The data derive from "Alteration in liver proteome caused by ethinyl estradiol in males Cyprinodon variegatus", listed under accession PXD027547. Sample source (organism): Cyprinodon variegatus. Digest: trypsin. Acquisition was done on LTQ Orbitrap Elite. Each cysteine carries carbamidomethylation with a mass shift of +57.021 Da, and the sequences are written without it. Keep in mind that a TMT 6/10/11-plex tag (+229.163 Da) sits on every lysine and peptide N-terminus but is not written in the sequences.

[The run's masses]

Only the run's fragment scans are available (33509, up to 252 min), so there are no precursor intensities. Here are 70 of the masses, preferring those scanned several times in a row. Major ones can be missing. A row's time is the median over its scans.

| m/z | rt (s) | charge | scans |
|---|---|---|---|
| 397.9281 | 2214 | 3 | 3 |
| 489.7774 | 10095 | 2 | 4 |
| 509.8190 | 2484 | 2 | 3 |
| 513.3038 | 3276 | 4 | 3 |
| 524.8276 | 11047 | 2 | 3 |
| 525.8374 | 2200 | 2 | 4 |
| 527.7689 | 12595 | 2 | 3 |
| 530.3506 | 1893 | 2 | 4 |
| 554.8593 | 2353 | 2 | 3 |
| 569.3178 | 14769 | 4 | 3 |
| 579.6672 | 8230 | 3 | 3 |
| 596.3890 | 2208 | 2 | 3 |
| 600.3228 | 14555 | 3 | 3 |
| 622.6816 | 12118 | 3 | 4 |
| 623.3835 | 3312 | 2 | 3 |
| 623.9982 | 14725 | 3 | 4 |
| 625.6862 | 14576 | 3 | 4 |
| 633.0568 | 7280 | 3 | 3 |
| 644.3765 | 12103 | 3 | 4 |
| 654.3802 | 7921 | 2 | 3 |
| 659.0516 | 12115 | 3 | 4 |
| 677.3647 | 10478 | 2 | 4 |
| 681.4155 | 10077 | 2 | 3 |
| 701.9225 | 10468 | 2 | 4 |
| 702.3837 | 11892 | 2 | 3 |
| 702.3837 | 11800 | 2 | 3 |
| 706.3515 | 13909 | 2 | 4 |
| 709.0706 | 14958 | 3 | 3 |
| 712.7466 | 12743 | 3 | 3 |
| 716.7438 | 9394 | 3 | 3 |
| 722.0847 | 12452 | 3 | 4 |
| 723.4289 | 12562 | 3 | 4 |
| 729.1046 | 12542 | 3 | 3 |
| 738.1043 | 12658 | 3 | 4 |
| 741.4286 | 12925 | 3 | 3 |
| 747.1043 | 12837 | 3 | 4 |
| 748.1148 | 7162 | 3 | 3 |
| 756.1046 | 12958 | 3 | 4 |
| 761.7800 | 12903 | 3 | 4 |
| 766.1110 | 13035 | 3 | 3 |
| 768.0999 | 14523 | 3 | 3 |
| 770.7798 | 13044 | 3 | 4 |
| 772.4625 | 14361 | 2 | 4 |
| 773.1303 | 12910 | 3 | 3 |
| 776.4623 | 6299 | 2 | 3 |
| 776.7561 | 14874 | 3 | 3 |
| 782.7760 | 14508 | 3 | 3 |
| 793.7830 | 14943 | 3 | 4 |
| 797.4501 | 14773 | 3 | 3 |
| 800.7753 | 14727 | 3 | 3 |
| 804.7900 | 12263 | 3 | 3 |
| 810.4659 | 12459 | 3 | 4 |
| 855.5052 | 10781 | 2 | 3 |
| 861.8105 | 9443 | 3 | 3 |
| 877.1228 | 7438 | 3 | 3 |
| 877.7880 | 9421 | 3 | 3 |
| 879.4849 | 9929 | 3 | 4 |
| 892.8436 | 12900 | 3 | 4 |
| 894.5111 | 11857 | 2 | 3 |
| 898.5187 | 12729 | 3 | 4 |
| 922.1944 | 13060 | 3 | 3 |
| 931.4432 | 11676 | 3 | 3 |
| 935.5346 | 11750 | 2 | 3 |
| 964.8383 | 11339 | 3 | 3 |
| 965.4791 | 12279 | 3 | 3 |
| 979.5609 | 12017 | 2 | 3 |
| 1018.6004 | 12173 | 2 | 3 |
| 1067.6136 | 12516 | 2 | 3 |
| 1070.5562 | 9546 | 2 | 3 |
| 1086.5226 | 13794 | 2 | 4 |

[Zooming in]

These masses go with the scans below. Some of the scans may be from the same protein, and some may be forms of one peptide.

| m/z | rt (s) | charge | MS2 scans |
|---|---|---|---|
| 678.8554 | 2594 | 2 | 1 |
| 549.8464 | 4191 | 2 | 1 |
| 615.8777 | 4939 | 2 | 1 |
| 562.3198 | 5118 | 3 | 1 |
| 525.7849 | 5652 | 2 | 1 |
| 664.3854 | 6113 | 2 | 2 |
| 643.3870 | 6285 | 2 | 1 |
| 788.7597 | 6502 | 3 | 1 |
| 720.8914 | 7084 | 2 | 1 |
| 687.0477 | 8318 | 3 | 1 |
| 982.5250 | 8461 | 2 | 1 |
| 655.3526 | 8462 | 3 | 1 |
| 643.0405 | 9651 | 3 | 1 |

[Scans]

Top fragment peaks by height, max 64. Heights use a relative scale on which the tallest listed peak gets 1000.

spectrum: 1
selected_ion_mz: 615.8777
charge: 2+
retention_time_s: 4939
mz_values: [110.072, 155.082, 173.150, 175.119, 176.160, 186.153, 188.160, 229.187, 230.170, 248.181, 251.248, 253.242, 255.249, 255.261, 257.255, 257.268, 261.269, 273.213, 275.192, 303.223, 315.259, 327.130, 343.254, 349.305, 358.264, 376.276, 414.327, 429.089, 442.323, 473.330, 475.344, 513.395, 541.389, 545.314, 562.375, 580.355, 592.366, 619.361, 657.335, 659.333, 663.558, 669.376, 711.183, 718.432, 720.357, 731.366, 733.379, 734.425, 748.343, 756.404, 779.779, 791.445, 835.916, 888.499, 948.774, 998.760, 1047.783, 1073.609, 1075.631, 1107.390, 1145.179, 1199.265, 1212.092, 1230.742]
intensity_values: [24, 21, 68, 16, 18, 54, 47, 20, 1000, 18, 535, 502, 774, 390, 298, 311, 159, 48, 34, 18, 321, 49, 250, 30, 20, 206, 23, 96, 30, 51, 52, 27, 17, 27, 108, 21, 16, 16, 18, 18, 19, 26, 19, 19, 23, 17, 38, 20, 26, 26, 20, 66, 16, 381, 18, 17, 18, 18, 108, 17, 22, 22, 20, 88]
Putative peptide: LPGGDSVK
Posterior probability: 80%
Alternative assignments: n/a
Protein: Indoleamine 2,3-dioxygenase 1 (A0A3Q2CRU4), if the peptide is right
Peaks accounted for: 230.170 = cleaved tag, 315.259 = a1, 327.130 = int(PGGD), 343.254 = b1, 358.264 = y1-H2O, 376.276 = y1, 475.344 = y2, 562.375 = y3, 669.376 = b5, 734.425 = y5, 756.404 = b6, 791.445 = y6, 888.499 = y7, 1230.742 = parent

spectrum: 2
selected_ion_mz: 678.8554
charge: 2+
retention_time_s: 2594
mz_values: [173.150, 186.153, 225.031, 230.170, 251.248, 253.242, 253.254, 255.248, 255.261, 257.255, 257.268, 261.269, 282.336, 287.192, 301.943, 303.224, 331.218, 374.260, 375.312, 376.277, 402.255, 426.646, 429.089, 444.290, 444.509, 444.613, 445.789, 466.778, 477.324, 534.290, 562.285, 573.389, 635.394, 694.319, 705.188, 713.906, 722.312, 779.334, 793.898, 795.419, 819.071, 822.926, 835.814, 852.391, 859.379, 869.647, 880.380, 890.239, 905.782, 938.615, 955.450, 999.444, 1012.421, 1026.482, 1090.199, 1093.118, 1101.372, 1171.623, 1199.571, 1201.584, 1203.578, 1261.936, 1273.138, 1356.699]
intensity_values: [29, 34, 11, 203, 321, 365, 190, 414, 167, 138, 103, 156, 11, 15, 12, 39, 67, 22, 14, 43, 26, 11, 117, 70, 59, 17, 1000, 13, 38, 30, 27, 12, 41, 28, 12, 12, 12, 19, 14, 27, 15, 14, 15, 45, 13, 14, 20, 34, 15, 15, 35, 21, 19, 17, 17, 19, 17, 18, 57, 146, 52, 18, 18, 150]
Putative peptide: TACCGTTK
Posterior probability: 90%
Alternative assignments: n/a
Protein: Transmembrane protein 38B (A0A3Q2ECP9)
Peaks accounted for: 230.170 = cleaved tag, 303.224 = a1, 331.218 = b1, 374.260 = a2, 376.277 = y1, 402.255 = b2, 477.324 = y2, 534.290 = a3, 562.285 = b3, 635.394 = y4, 694.319 = a4, 722.312 = b4, 779.334 = b5, 795.419 = y5, 852.391 = a6, 880.380 = b6, 955.450 = y6, 1026.482 = y7, 1356.699 = parent

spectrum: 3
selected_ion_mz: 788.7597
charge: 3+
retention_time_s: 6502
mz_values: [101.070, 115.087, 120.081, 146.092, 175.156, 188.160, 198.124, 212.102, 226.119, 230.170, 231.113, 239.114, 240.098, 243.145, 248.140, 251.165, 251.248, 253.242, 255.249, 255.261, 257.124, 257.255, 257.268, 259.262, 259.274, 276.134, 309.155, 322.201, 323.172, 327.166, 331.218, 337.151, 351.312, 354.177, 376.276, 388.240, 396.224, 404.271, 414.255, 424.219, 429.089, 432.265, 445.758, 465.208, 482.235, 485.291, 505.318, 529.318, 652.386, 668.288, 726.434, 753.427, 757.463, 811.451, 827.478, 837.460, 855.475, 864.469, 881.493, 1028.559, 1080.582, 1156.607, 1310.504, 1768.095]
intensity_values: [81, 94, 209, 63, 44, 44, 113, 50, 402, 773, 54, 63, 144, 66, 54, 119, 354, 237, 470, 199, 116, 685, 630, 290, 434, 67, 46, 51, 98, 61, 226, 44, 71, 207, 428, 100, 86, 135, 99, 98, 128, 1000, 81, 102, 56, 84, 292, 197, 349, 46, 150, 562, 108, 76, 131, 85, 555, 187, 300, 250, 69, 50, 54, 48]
Putative peptide: TTPPQTPQQQFQTFEK
Posterior probability: 99%
Alternative assignments: n/a
Protein: Zona pellucida sperm-binding protein 3 (A0A3Q2E210)
Peaks accounted for: 101.070 = imm Q, 120.081 = imm F, 230.170 = cleaved tag, 309.155 = int(PQT-H2O), 323.172 = int(PPQ), 327.166 = int(PQT), 331.218 = b1, 354.177 = int(PQQ), 376.276 = y1, 404.271 = a2, 414.255 = b2-H2O, 424.219 = int(TPPQ), 432.265 = b2, 482.235 = int(PQQQ), 505.318 = y2, 529.318 = b3, 652.386 = y3, 753.427 = y4, 827.478 = a6, 837.460 = b6-H2O, 855.475 = b6, 864.469 = y5-NH3, 881.493 = y5, 1028.559 = y6, 1080.582 = b8

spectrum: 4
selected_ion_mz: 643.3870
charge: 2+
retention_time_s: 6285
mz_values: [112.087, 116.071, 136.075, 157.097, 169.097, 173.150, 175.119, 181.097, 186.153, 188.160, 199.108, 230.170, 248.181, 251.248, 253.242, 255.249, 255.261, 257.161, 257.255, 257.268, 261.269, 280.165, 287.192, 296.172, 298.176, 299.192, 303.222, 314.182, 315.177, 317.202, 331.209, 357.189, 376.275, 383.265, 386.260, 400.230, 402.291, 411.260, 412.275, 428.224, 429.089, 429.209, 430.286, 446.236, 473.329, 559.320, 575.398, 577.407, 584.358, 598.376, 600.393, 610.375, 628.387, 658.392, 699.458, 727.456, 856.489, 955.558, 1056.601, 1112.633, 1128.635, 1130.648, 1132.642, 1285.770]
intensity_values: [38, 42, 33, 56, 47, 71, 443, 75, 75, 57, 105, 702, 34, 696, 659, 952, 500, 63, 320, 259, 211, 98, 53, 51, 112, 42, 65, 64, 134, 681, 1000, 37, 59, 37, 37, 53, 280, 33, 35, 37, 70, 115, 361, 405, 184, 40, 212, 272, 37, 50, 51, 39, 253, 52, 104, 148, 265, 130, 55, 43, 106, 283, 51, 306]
Putative peptide: SIPTVIN(+0.98)GVR
Posterior probability: 99%
Alternative assignments: n/a
Protein: Indoleamine 2,3-dioxygenase 1 (A0A3Q2CRU4)
Peaks accounted for: 112.087 = imm R-NH3, 175.119 = y1, 230.170 = cleaved tag, 257.161 = y2-NH3, 280.165 = y5^2, 298.176 = int(PTV), 314.182 = y3-NH3, 317.202 = b1, 331.209 = y3, 402.291 = a2, 411.260 = int(IPTV), 412.275 = b2-H2O, 428.224 = y4-H2O, 429.209 = y4-NH3, 430.286 = b2, 446.236 = y4, 559.320 = y5, 600.393 = a4, 610.375 = b4-H2O, 628.387 = b4, 658.392 = y6, 699.458 = a5, 727.456 = b5, 856.489 = y8, 955.558 = b7, 1285.770 = parent

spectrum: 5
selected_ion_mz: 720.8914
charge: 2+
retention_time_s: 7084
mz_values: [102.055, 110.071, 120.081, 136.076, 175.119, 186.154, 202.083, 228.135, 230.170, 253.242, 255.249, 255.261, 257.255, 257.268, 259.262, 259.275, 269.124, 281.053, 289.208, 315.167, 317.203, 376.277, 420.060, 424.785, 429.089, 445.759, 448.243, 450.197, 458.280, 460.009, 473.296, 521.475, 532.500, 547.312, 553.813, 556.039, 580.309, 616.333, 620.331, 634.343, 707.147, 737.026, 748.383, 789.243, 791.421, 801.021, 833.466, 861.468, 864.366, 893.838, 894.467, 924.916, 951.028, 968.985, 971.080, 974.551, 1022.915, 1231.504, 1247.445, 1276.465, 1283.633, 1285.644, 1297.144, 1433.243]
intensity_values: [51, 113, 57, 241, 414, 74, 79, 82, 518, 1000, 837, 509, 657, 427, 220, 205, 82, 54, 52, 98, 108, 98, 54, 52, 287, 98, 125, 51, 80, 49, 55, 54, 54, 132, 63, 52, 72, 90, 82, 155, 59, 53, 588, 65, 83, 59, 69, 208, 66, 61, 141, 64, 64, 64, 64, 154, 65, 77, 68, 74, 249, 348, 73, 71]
Putative peptide: SMVSNLLYER
Posterior probability: 99%
Alternative assignments: n/a
Protein: Proteasome subunit beta (A0A3Q2DVX0)
Peaks accounted for: 102.055 = imm E, 136.076 = imm Y, 175.119 = y1, 230.170 = cleaved tag, 289.208 = a1, 315.167 = int(SNL), 317.203 = b1, 448.243 = b2, 450.197 = y3-NH3, 547.312 = b3, 580.309 = y4, 616.333 = b4-H2O, 634.343 = b4, 748.383 = b5, 861.468 = b6, 894.467 = y7, 974.551 = b7

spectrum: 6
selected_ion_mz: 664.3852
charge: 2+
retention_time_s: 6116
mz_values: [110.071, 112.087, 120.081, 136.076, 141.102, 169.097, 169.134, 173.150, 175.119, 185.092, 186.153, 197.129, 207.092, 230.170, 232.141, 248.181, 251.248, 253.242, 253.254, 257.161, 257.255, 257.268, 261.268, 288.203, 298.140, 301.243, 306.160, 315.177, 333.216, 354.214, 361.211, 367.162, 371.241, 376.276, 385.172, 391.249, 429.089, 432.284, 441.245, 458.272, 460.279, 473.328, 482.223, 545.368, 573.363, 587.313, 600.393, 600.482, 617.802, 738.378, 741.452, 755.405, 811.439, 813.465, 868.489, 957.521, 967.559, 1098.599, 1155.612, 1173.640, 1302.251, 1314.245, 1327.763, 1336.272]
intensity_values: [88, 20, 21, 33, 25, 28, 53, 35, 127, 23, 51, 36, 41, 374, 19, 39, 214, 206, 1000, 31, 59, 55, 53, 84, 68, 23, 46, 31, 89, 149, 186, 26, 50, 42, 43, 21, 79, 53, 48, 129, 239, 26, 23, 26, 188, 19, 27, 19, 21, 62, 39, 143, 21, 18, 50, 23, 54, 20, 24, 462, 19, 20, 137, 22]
Putative peptide: MVIPAESPVR
Posterior probability: 75%
Alternative assignments: n/a
Peaks accounted for: 112.087 = imm R-NH3, 175.119 = y1, 230.170 = cleaved tag, 257.161 = y2-NH3, 298.140 = int(PAE), 333.216 = a1, 354.214 = y3-NH3, 361.211 = b1, 371.241 = y3, 385.172 = int(PAES), 432.284 = a2, 441.245 = y4-NH3, 458.272 = y4, 460.279 = b2, 482.223 = int(PAESP), 545.368 = a3, 573.363 = b3, 587.313 = y5, 738.378 = y7-NH3, 741.452 = b5, 755.405 = y7, 868.489 = y8, 957.521 = b7, 967.559 = y9, 1327.763 = parent

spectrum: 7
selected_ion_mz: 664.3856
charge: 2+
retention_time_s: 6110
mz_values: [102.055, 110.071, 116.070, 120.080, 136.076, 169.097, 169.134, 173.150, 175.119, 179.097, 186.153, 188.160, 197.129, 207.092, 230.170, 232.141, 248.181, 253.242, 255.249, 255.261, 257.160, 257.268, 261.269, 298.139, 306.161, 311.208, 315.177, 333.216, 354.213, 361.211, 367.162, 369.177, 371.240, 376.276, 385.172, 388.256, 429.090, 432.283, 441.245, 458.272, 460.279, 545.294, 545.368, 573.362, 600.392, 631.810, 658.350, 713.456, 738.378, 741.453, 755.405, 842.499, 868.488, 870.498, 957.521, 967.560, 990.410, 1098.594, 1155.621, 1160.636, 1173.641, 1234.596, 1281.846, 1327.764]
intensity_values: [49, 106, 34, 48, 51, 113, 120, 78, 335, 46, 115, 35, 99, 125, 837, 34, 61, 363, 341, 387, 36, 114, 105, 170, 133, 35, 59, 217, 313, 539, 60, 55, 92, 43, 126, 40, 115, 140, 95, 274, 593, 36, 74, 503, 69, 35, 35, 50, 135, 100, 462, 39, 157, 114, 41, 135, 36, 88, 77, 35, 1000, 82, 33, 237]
Putative peptide: MVIPAESPVR
Posterior probability: 75%
Alternative assignments: n/a
Peaks accounted for: 102.055 = imm E, 169.097 = int(PA), 169.134 = int(PV-CO), 175.119 = y1, 197.129 = int(PV), 230.170 = cleaved tag, 257.160 = y2-NH3, 298.139 = int(PAE), 333.216 = a1, 354.213 = y3-NH3, 361.211 = b1, 371.240 = y3, 385.172 = int(PAES), 432.283 = a2, 441.245 = y4-NH3, 458.272 = y4, 460.279 = b2, 545.368 = a3, 573.362 = b3, 658.350 = y6, 713.456 = a5, 738.378 = y7-NH3, 741.453 = b5, 755.405 = y7, 842.499 = a6, 868.488 = y8, 870.498 = b6, 957.521 = b7, 967.560 = y9, 1327.764 = parent

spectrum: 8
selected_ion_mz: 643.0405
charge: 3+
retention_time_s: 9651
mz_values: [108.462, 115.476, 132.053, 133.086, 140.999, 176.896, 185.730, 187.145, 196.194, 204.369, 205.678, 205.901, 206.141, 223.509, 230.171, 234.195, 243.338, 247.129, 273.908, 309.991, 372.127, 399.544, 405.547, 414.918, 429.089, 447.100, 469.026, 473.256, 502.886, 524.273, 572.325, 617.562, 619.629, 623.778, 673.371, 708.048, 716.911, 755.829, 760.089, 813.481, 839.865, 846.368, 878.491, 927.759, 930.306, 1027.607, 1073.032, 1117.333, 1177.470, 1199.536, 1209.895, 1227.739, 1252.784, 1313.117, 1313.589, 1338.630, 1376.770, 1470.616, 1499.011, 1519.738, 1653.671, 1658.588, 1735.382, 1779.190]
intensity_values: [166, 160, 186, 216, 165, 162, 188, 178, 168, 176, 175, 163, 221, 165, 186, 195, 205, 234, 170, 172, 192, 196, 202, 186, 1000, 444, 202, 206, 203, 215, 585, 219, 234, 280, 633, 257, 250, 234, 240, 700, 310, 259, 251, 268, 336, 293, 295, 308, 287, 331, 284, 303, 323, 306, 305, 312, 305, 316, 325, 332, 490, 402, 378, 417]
Putative peptide: DAGVTVQTISEVLPIR
Posterior probability: 90%
Alternative assignments: n/a
Protein: Phosphorylase b kinase regulatory subunit (A0A3Q2EFV4)
Peaks accounted for: 230.171 = cleaved tag, 473.256 = b3, 572.325 = b4, 673.371 = b5, 813.481 = y7, 1027.607 = y9

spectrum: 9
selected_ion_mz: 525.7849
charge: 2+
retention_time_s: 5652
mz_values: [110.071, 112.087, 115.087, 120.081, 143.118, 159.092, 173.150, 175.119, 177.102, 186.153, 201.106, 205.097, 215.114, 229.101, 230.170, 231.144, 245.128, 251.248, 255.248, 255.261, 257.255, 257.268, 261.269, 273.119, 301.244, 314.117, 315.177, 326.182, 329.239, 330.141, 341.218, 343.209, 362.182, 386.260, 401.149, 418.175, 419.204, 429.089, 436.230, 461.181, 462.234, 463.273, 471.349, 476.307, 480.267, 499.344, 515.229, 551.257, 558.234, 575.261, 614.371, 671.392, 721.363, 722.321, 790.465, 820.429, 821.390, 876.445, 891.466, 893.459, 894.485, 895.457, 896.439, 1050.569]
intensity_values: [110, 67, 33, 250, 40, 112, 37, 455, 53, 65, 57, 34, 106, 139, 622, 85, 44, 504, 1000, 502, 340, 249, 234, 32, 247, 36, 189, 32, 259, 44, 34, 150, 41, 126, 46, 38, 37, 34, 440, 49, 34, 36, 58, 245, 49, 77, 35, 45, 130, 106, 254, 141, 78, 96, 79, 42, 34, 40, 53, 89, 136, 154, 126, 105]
Putative peptide: VFPMGDR
Posterior probability: 85%
Alternative assignments: n/a
Protein: Proteasome subunit beta (A0A3Q2DVX0)
Peaks accounted for: 112.087 = imm R-NH3, 120.081 = imm F, 175.119 = y1, 230.170 = cleaved tag, 273.119 = y2-NH3, 301.244 = a1, 329.239 = b1, 330.141 = y3-NH3, 401.149 = int(PMGD), 461.181 = y4-NH3, 476.307 = b2, 558.234 = y5-NH3, 575.261 = y5, 722.321 = y6, 876.445 = b6

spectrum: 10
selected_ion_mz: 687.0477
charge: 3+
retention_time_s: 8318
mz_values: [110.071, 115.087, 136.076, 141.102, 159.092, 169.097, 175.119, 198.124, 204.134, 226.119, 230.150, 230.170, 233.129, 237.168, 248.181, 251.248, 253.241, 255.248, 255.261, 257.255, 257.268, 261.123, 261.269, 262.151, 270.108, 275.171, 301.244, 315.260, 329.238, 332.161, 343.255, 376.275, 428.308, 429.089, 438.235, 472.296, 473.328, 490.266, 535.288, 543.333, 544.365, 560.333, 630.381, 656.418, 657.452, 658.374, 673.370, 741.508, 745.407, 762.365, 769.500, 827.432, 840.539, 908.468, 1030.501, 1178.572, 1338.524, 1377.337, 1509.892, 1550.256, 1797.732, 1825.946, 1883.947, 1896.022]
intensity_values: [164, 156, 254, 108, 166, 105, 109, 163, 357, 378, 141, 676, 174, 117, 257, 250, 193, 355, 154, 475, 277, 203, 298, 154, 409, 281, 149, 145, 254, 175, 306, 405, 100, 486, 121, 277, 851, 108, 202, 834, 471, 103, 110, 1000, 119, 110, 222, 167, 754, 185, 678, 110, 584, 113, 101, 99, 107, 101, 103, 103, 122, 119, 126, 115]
Putative peptide: IEWSYPGDPQIAPK
Posterior probability: 99%
Alternative assignments: n/a
Protein: Zona pellucida sperm-binding protein 3 (A0A3Q2E210)
Peaks accounted for: 136.076 = imm Y, 159.092 = imm W, 230.170 = cleaved tag, 237.168 = y2^2, 270.108 = int(PGD), 315.260 = a1, 343.255 = b1, 376.275 = y1, 472.296 = b2, 473.328 = y2, 544.365 = y3, 630.381 = a3, 657.452 = y4, 658.374 = b3, 745.407 = b4, 908.468 = b5

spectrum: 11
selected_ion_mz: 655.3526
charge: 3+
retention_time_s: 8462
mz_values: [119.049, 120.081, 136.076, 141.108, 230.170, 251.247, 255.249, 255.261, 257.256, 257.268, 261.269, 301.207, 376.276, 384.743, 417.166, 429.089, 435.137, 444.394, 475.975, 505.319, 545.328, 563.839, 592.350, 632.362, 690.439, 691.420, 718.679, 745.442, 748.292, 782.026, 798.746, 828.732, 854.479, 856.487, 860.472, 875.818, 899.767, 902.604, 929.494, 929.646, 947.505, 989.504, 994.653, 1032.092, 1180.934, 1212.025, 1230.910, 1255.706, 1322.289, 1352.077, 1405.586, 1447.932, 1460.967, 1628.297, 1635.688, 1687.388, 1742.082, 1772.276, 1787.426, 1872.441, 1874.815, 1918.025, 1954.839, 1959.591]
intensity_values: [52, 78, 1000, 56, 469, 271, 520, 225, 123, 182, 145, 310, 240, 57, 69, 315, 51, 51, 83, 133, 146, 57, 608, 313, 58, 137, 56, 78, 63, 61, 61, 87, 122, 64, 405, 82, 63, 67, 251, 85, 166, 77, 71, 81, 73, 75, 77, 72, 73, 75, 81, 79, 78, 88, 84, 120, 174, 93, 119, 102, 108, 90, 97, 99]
Putative peptide: APFSLDSYYVSEK
Posterior probability: 99%
Alternative assignments: n/a
Protein: Indoleamine 2,3-dioxygenase 1 (A0A3Q2CRU4)
Peaks accounted for: 120.081 = imm F, 136.076 = imm Y, 230.170 = cleaved tag, 301.207 = b1, 376.276 = y1, 505.319 = y2, 545.328 = b3, 592.350 = y3, 632.362 = b4, 691.420 = y4, 745.442 = b5, 854.479 = y5, 860.472 = b6, 929.494 = b7-H2O, 947.505 = b7

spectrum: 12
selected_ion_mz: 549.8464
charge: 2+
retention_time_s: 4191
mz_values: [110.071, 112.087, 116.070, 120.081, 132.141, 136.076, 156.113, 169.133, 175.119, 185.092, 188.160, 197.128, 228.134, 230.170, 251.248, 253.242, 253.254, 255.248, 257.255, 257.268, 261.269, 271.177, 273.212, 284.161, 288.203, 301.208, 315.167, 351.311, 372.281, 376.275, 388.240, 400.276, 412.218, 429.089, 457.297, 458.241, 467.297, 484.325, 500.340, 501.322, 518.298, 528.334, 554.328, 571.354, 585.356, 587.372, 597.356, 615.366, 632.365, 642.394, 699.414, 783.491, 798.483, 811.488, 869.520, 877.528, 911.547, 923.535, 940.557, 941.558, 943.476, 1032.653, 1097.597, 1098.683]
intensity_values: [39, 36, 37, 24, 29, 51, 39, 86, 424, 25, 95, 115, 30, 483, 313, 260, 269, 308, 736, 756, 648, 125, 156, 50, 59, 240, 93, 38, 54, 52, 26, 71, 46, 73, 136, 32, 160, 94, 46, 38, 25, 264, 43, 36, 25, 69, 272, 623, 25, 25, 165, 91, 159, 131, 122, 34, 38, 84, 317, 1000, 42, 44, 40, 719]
Putative peptide: AVGASPVIR
Posterior probability: 99%
Alternative assignments: n/a
Protein: Zona pellucida sperm-binding protein 3 (A0A3Q2E210)
Peaks accounted for: 112.087 = imm R-NH3, 175.119 = y1, 228.134 = int(VGA), 230.170 = cleaved tag, 271.177 = y2-NH3, 273.212 = a1, 284.161 = int(SPV), 288.203 = y2, 301.208 = b1, 315.167 = int(VGAS), 372.281 = a2, 400.276 = b2, 457.297 = b3, 467.297 = y4-NH3, 484.325 = y4, 500.340 = a4, 528.334 = b4, 554.328 = y5-NH3, 571.354 = y5, 587.372 = a5, 597.356 = b5-H2O, 615.366 = b5, 642.394 = y6, 699.414 = y7, 783.491 = a7, 798.483 = y8, 811.488 = b7, 1098.683 = parent

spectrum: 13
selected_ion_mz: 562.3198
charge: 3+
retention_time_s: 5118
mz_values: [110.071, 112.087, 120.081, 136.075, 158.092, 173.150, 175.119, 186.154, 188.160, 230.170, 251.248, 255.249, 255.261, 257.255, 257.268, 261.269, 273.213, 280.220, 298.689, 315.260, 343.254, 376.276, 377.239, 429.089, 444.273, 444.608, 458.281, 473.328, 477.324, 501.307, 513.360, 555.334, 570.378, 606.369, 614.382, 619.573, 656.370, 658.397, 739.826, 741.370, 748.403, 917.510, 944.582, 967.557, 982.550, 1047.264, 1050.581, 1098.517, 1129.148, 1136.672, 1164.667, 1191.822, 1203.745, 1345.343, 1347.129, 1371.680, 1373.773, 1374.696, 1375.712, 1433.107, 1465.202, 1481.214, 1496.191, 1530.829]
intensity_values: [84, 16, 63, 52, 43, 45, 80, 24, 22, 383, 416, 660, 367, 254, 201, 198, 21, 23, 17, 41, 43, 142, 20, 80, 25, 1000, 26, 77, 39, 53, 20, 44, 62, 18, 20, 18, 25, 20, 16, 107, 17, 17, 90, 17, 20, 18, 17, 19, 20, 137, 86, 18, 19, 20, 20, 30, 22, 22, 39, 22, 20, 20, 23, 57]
Putative peptide: KLEDGYFAGAR
Posterior probability: 90%
Alternative assignments: n/a
Protein: Phosphorylase b kinase regulatory subunit (A0A3Q2EFV4)
Peaks accounted for: 112.087 = imm R-NH3, 120.081 = imm F, 136.075 = imm Y, 158.092 = y1-NH3, 175.119 = y1, 230.170 = cleaved tag, 501.307 = b5^2, 656.370 = b7^2, 741.370 = y7, 944.582 = b4, 1098.517 = y10, 1136.672 = a6, 1164.667 = b6

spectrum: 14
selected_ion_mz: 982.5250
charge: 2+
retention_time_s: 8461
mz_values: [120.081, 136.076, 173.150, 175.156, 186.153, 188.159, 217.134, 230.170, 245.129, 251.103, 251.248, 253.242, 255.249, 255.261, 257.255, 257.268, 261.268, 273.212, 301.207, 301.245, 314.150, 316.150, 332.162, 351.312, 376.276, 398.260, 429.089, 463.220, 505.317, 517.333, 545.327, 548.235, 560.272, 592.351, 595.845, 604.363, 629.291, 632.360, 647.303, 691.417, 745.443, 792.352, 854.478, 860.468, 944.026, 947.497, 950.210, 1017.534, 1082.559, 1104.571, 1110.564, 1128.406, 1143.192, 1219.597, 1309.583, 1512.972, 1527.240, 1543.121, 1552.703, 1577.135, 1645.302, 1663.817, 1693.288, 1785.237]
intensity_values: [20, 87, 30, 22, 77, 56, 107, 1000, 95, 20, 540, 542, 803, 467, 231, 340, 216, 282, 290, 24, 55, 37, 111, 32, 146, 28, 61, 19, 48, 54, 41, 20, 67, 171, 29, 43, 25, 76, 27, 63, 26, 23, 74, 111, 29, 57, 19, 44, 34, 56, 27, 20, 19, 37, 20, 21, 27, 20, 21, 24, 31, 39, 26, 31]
The same neutral mass as scan 11, in a different charge state and at about the same time. Recurring here: that scan's b5, b6, b7, y1, y2, y3, y4 and y5.
Putative peptide: APFSLDSYYVSEK
Posterior probability: 99%
Alternative assignments: n/a
Protein: Indoleamine 2,3-dioxygenase 1 (A0A3Q2CRU4)
Peaks accounted for: 120.081 = imm F, 136.076 = imm Y, 230.170 = cleaved tag, 273.212 = a1, 301.207 = b1, 314.150 = int(PFS-H2O), 316.150 = int(SLD), 332.162 = int(PFS), 376.276 = y1, 398.260 = b2, 463.220 = int(FSLD), 505.317 = y2, 517.333 = a3, 545.327 = b3, 560.272 = int(PFSLD), 592.351 = y3, 604.363 = a4, 632.360 = b4, 647.303 = int(PFSLDS), 691.417 = y4, 745.443 = b5, 854.478 = y5, 860.468 = b6, 947.497 = b7, 1017.534 = y6, 1104.571 = y7, 1110.564 = b8, 1219.597 = y8, 1663.817 = y12

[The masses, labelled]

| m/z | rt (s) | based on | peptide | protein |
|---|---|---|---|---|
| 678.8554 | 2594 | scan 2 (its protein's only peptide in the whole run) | TACCGTTK | Transmembrane protein 38B (A0A3Q2ECP9) (rests on one peptide) |
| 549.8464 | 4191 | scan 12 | AVGASPVIR | Zona pellucida sperm-binding protein 3 (A0A3Q2E210) |
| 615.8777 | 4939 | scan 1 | LPGGDSVK (uncertain) | Indoleamine 2,3-dioxygenase 1 (A0A3Q2CRU4), if the peptide is right |
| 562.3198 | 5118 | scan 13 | KLEDGYFAGAR | Phosphorylase b kinase regulatory subunit (A0A3Q2EFV4) |
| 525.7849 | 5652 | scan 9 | VFPMGDR | Proteasome subunit beta (A0A3Q2DVX0) |
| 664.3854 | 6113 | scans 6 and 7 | MVIPAESPVR (uncertain) | - |
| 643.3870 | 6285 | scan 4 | SIPTVIN(+0.98)GVR | Indoleamine 2,3-dioxygenase 1 (A0A3Q2CRU4) |
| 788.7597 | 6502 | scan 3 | TTPPQTPQQQFQTFEK | Zona pellucida sperm-binding protein 3 (A0A3Q2E210) |
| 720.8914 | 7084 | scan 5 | SMVSNLLYER | Proteasome subunit beta (A0A3Q2DVX0) |
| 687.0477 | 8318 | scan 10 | IEWSYPGDPQIAPK | Zona pellucida sperm-binding protein 3 (A0A3Q2E210) |
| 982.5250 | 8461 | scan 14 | APFSLDSYYVSEK | Indoleamine 2,3-dioxygenase 1 (A0A3Q2CRU4) |
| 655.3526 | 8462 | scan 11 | APFSLDSYYVSEK | Indoleamine 2,3-dioxygenase 1 (A0A3Q2CRU4) |
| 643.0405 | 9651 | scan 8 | DAGVTVQTISEVLPIR | Phosphorylase b kinase regulatory subunit (A0A3Q2EFV4) |

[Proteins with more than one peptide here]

- Scans 3, 10 and 12: 3 peptides of Zona pellucida sperm-binding protein 3 (A0A3Q2E210). These scans cover residues 28-43, 45-58 and 152-160 of its 421 residues.
- Scans 4, 11 and 14: 2 peptides of Indoleamine 2,3-dioxygenase 1 (A0A3Q2CRU4). These scans cover residues 10-22 and 182-191 of its 417 residues. Scan 1 may belong here too.
- Scans 5 and 9: 2 peptides of Proteasome subunit beta (A0A3Q2DVX0). These scans cover residues 42-48 and 89-98 of its 205 residues.
- Scans 8 and 13: 2 peptides of Phosphorylase b kinase regulatory subunit (A0A3Q2EFV4). These scans cover residues 457-472 and 588-598 of its 1242 residues.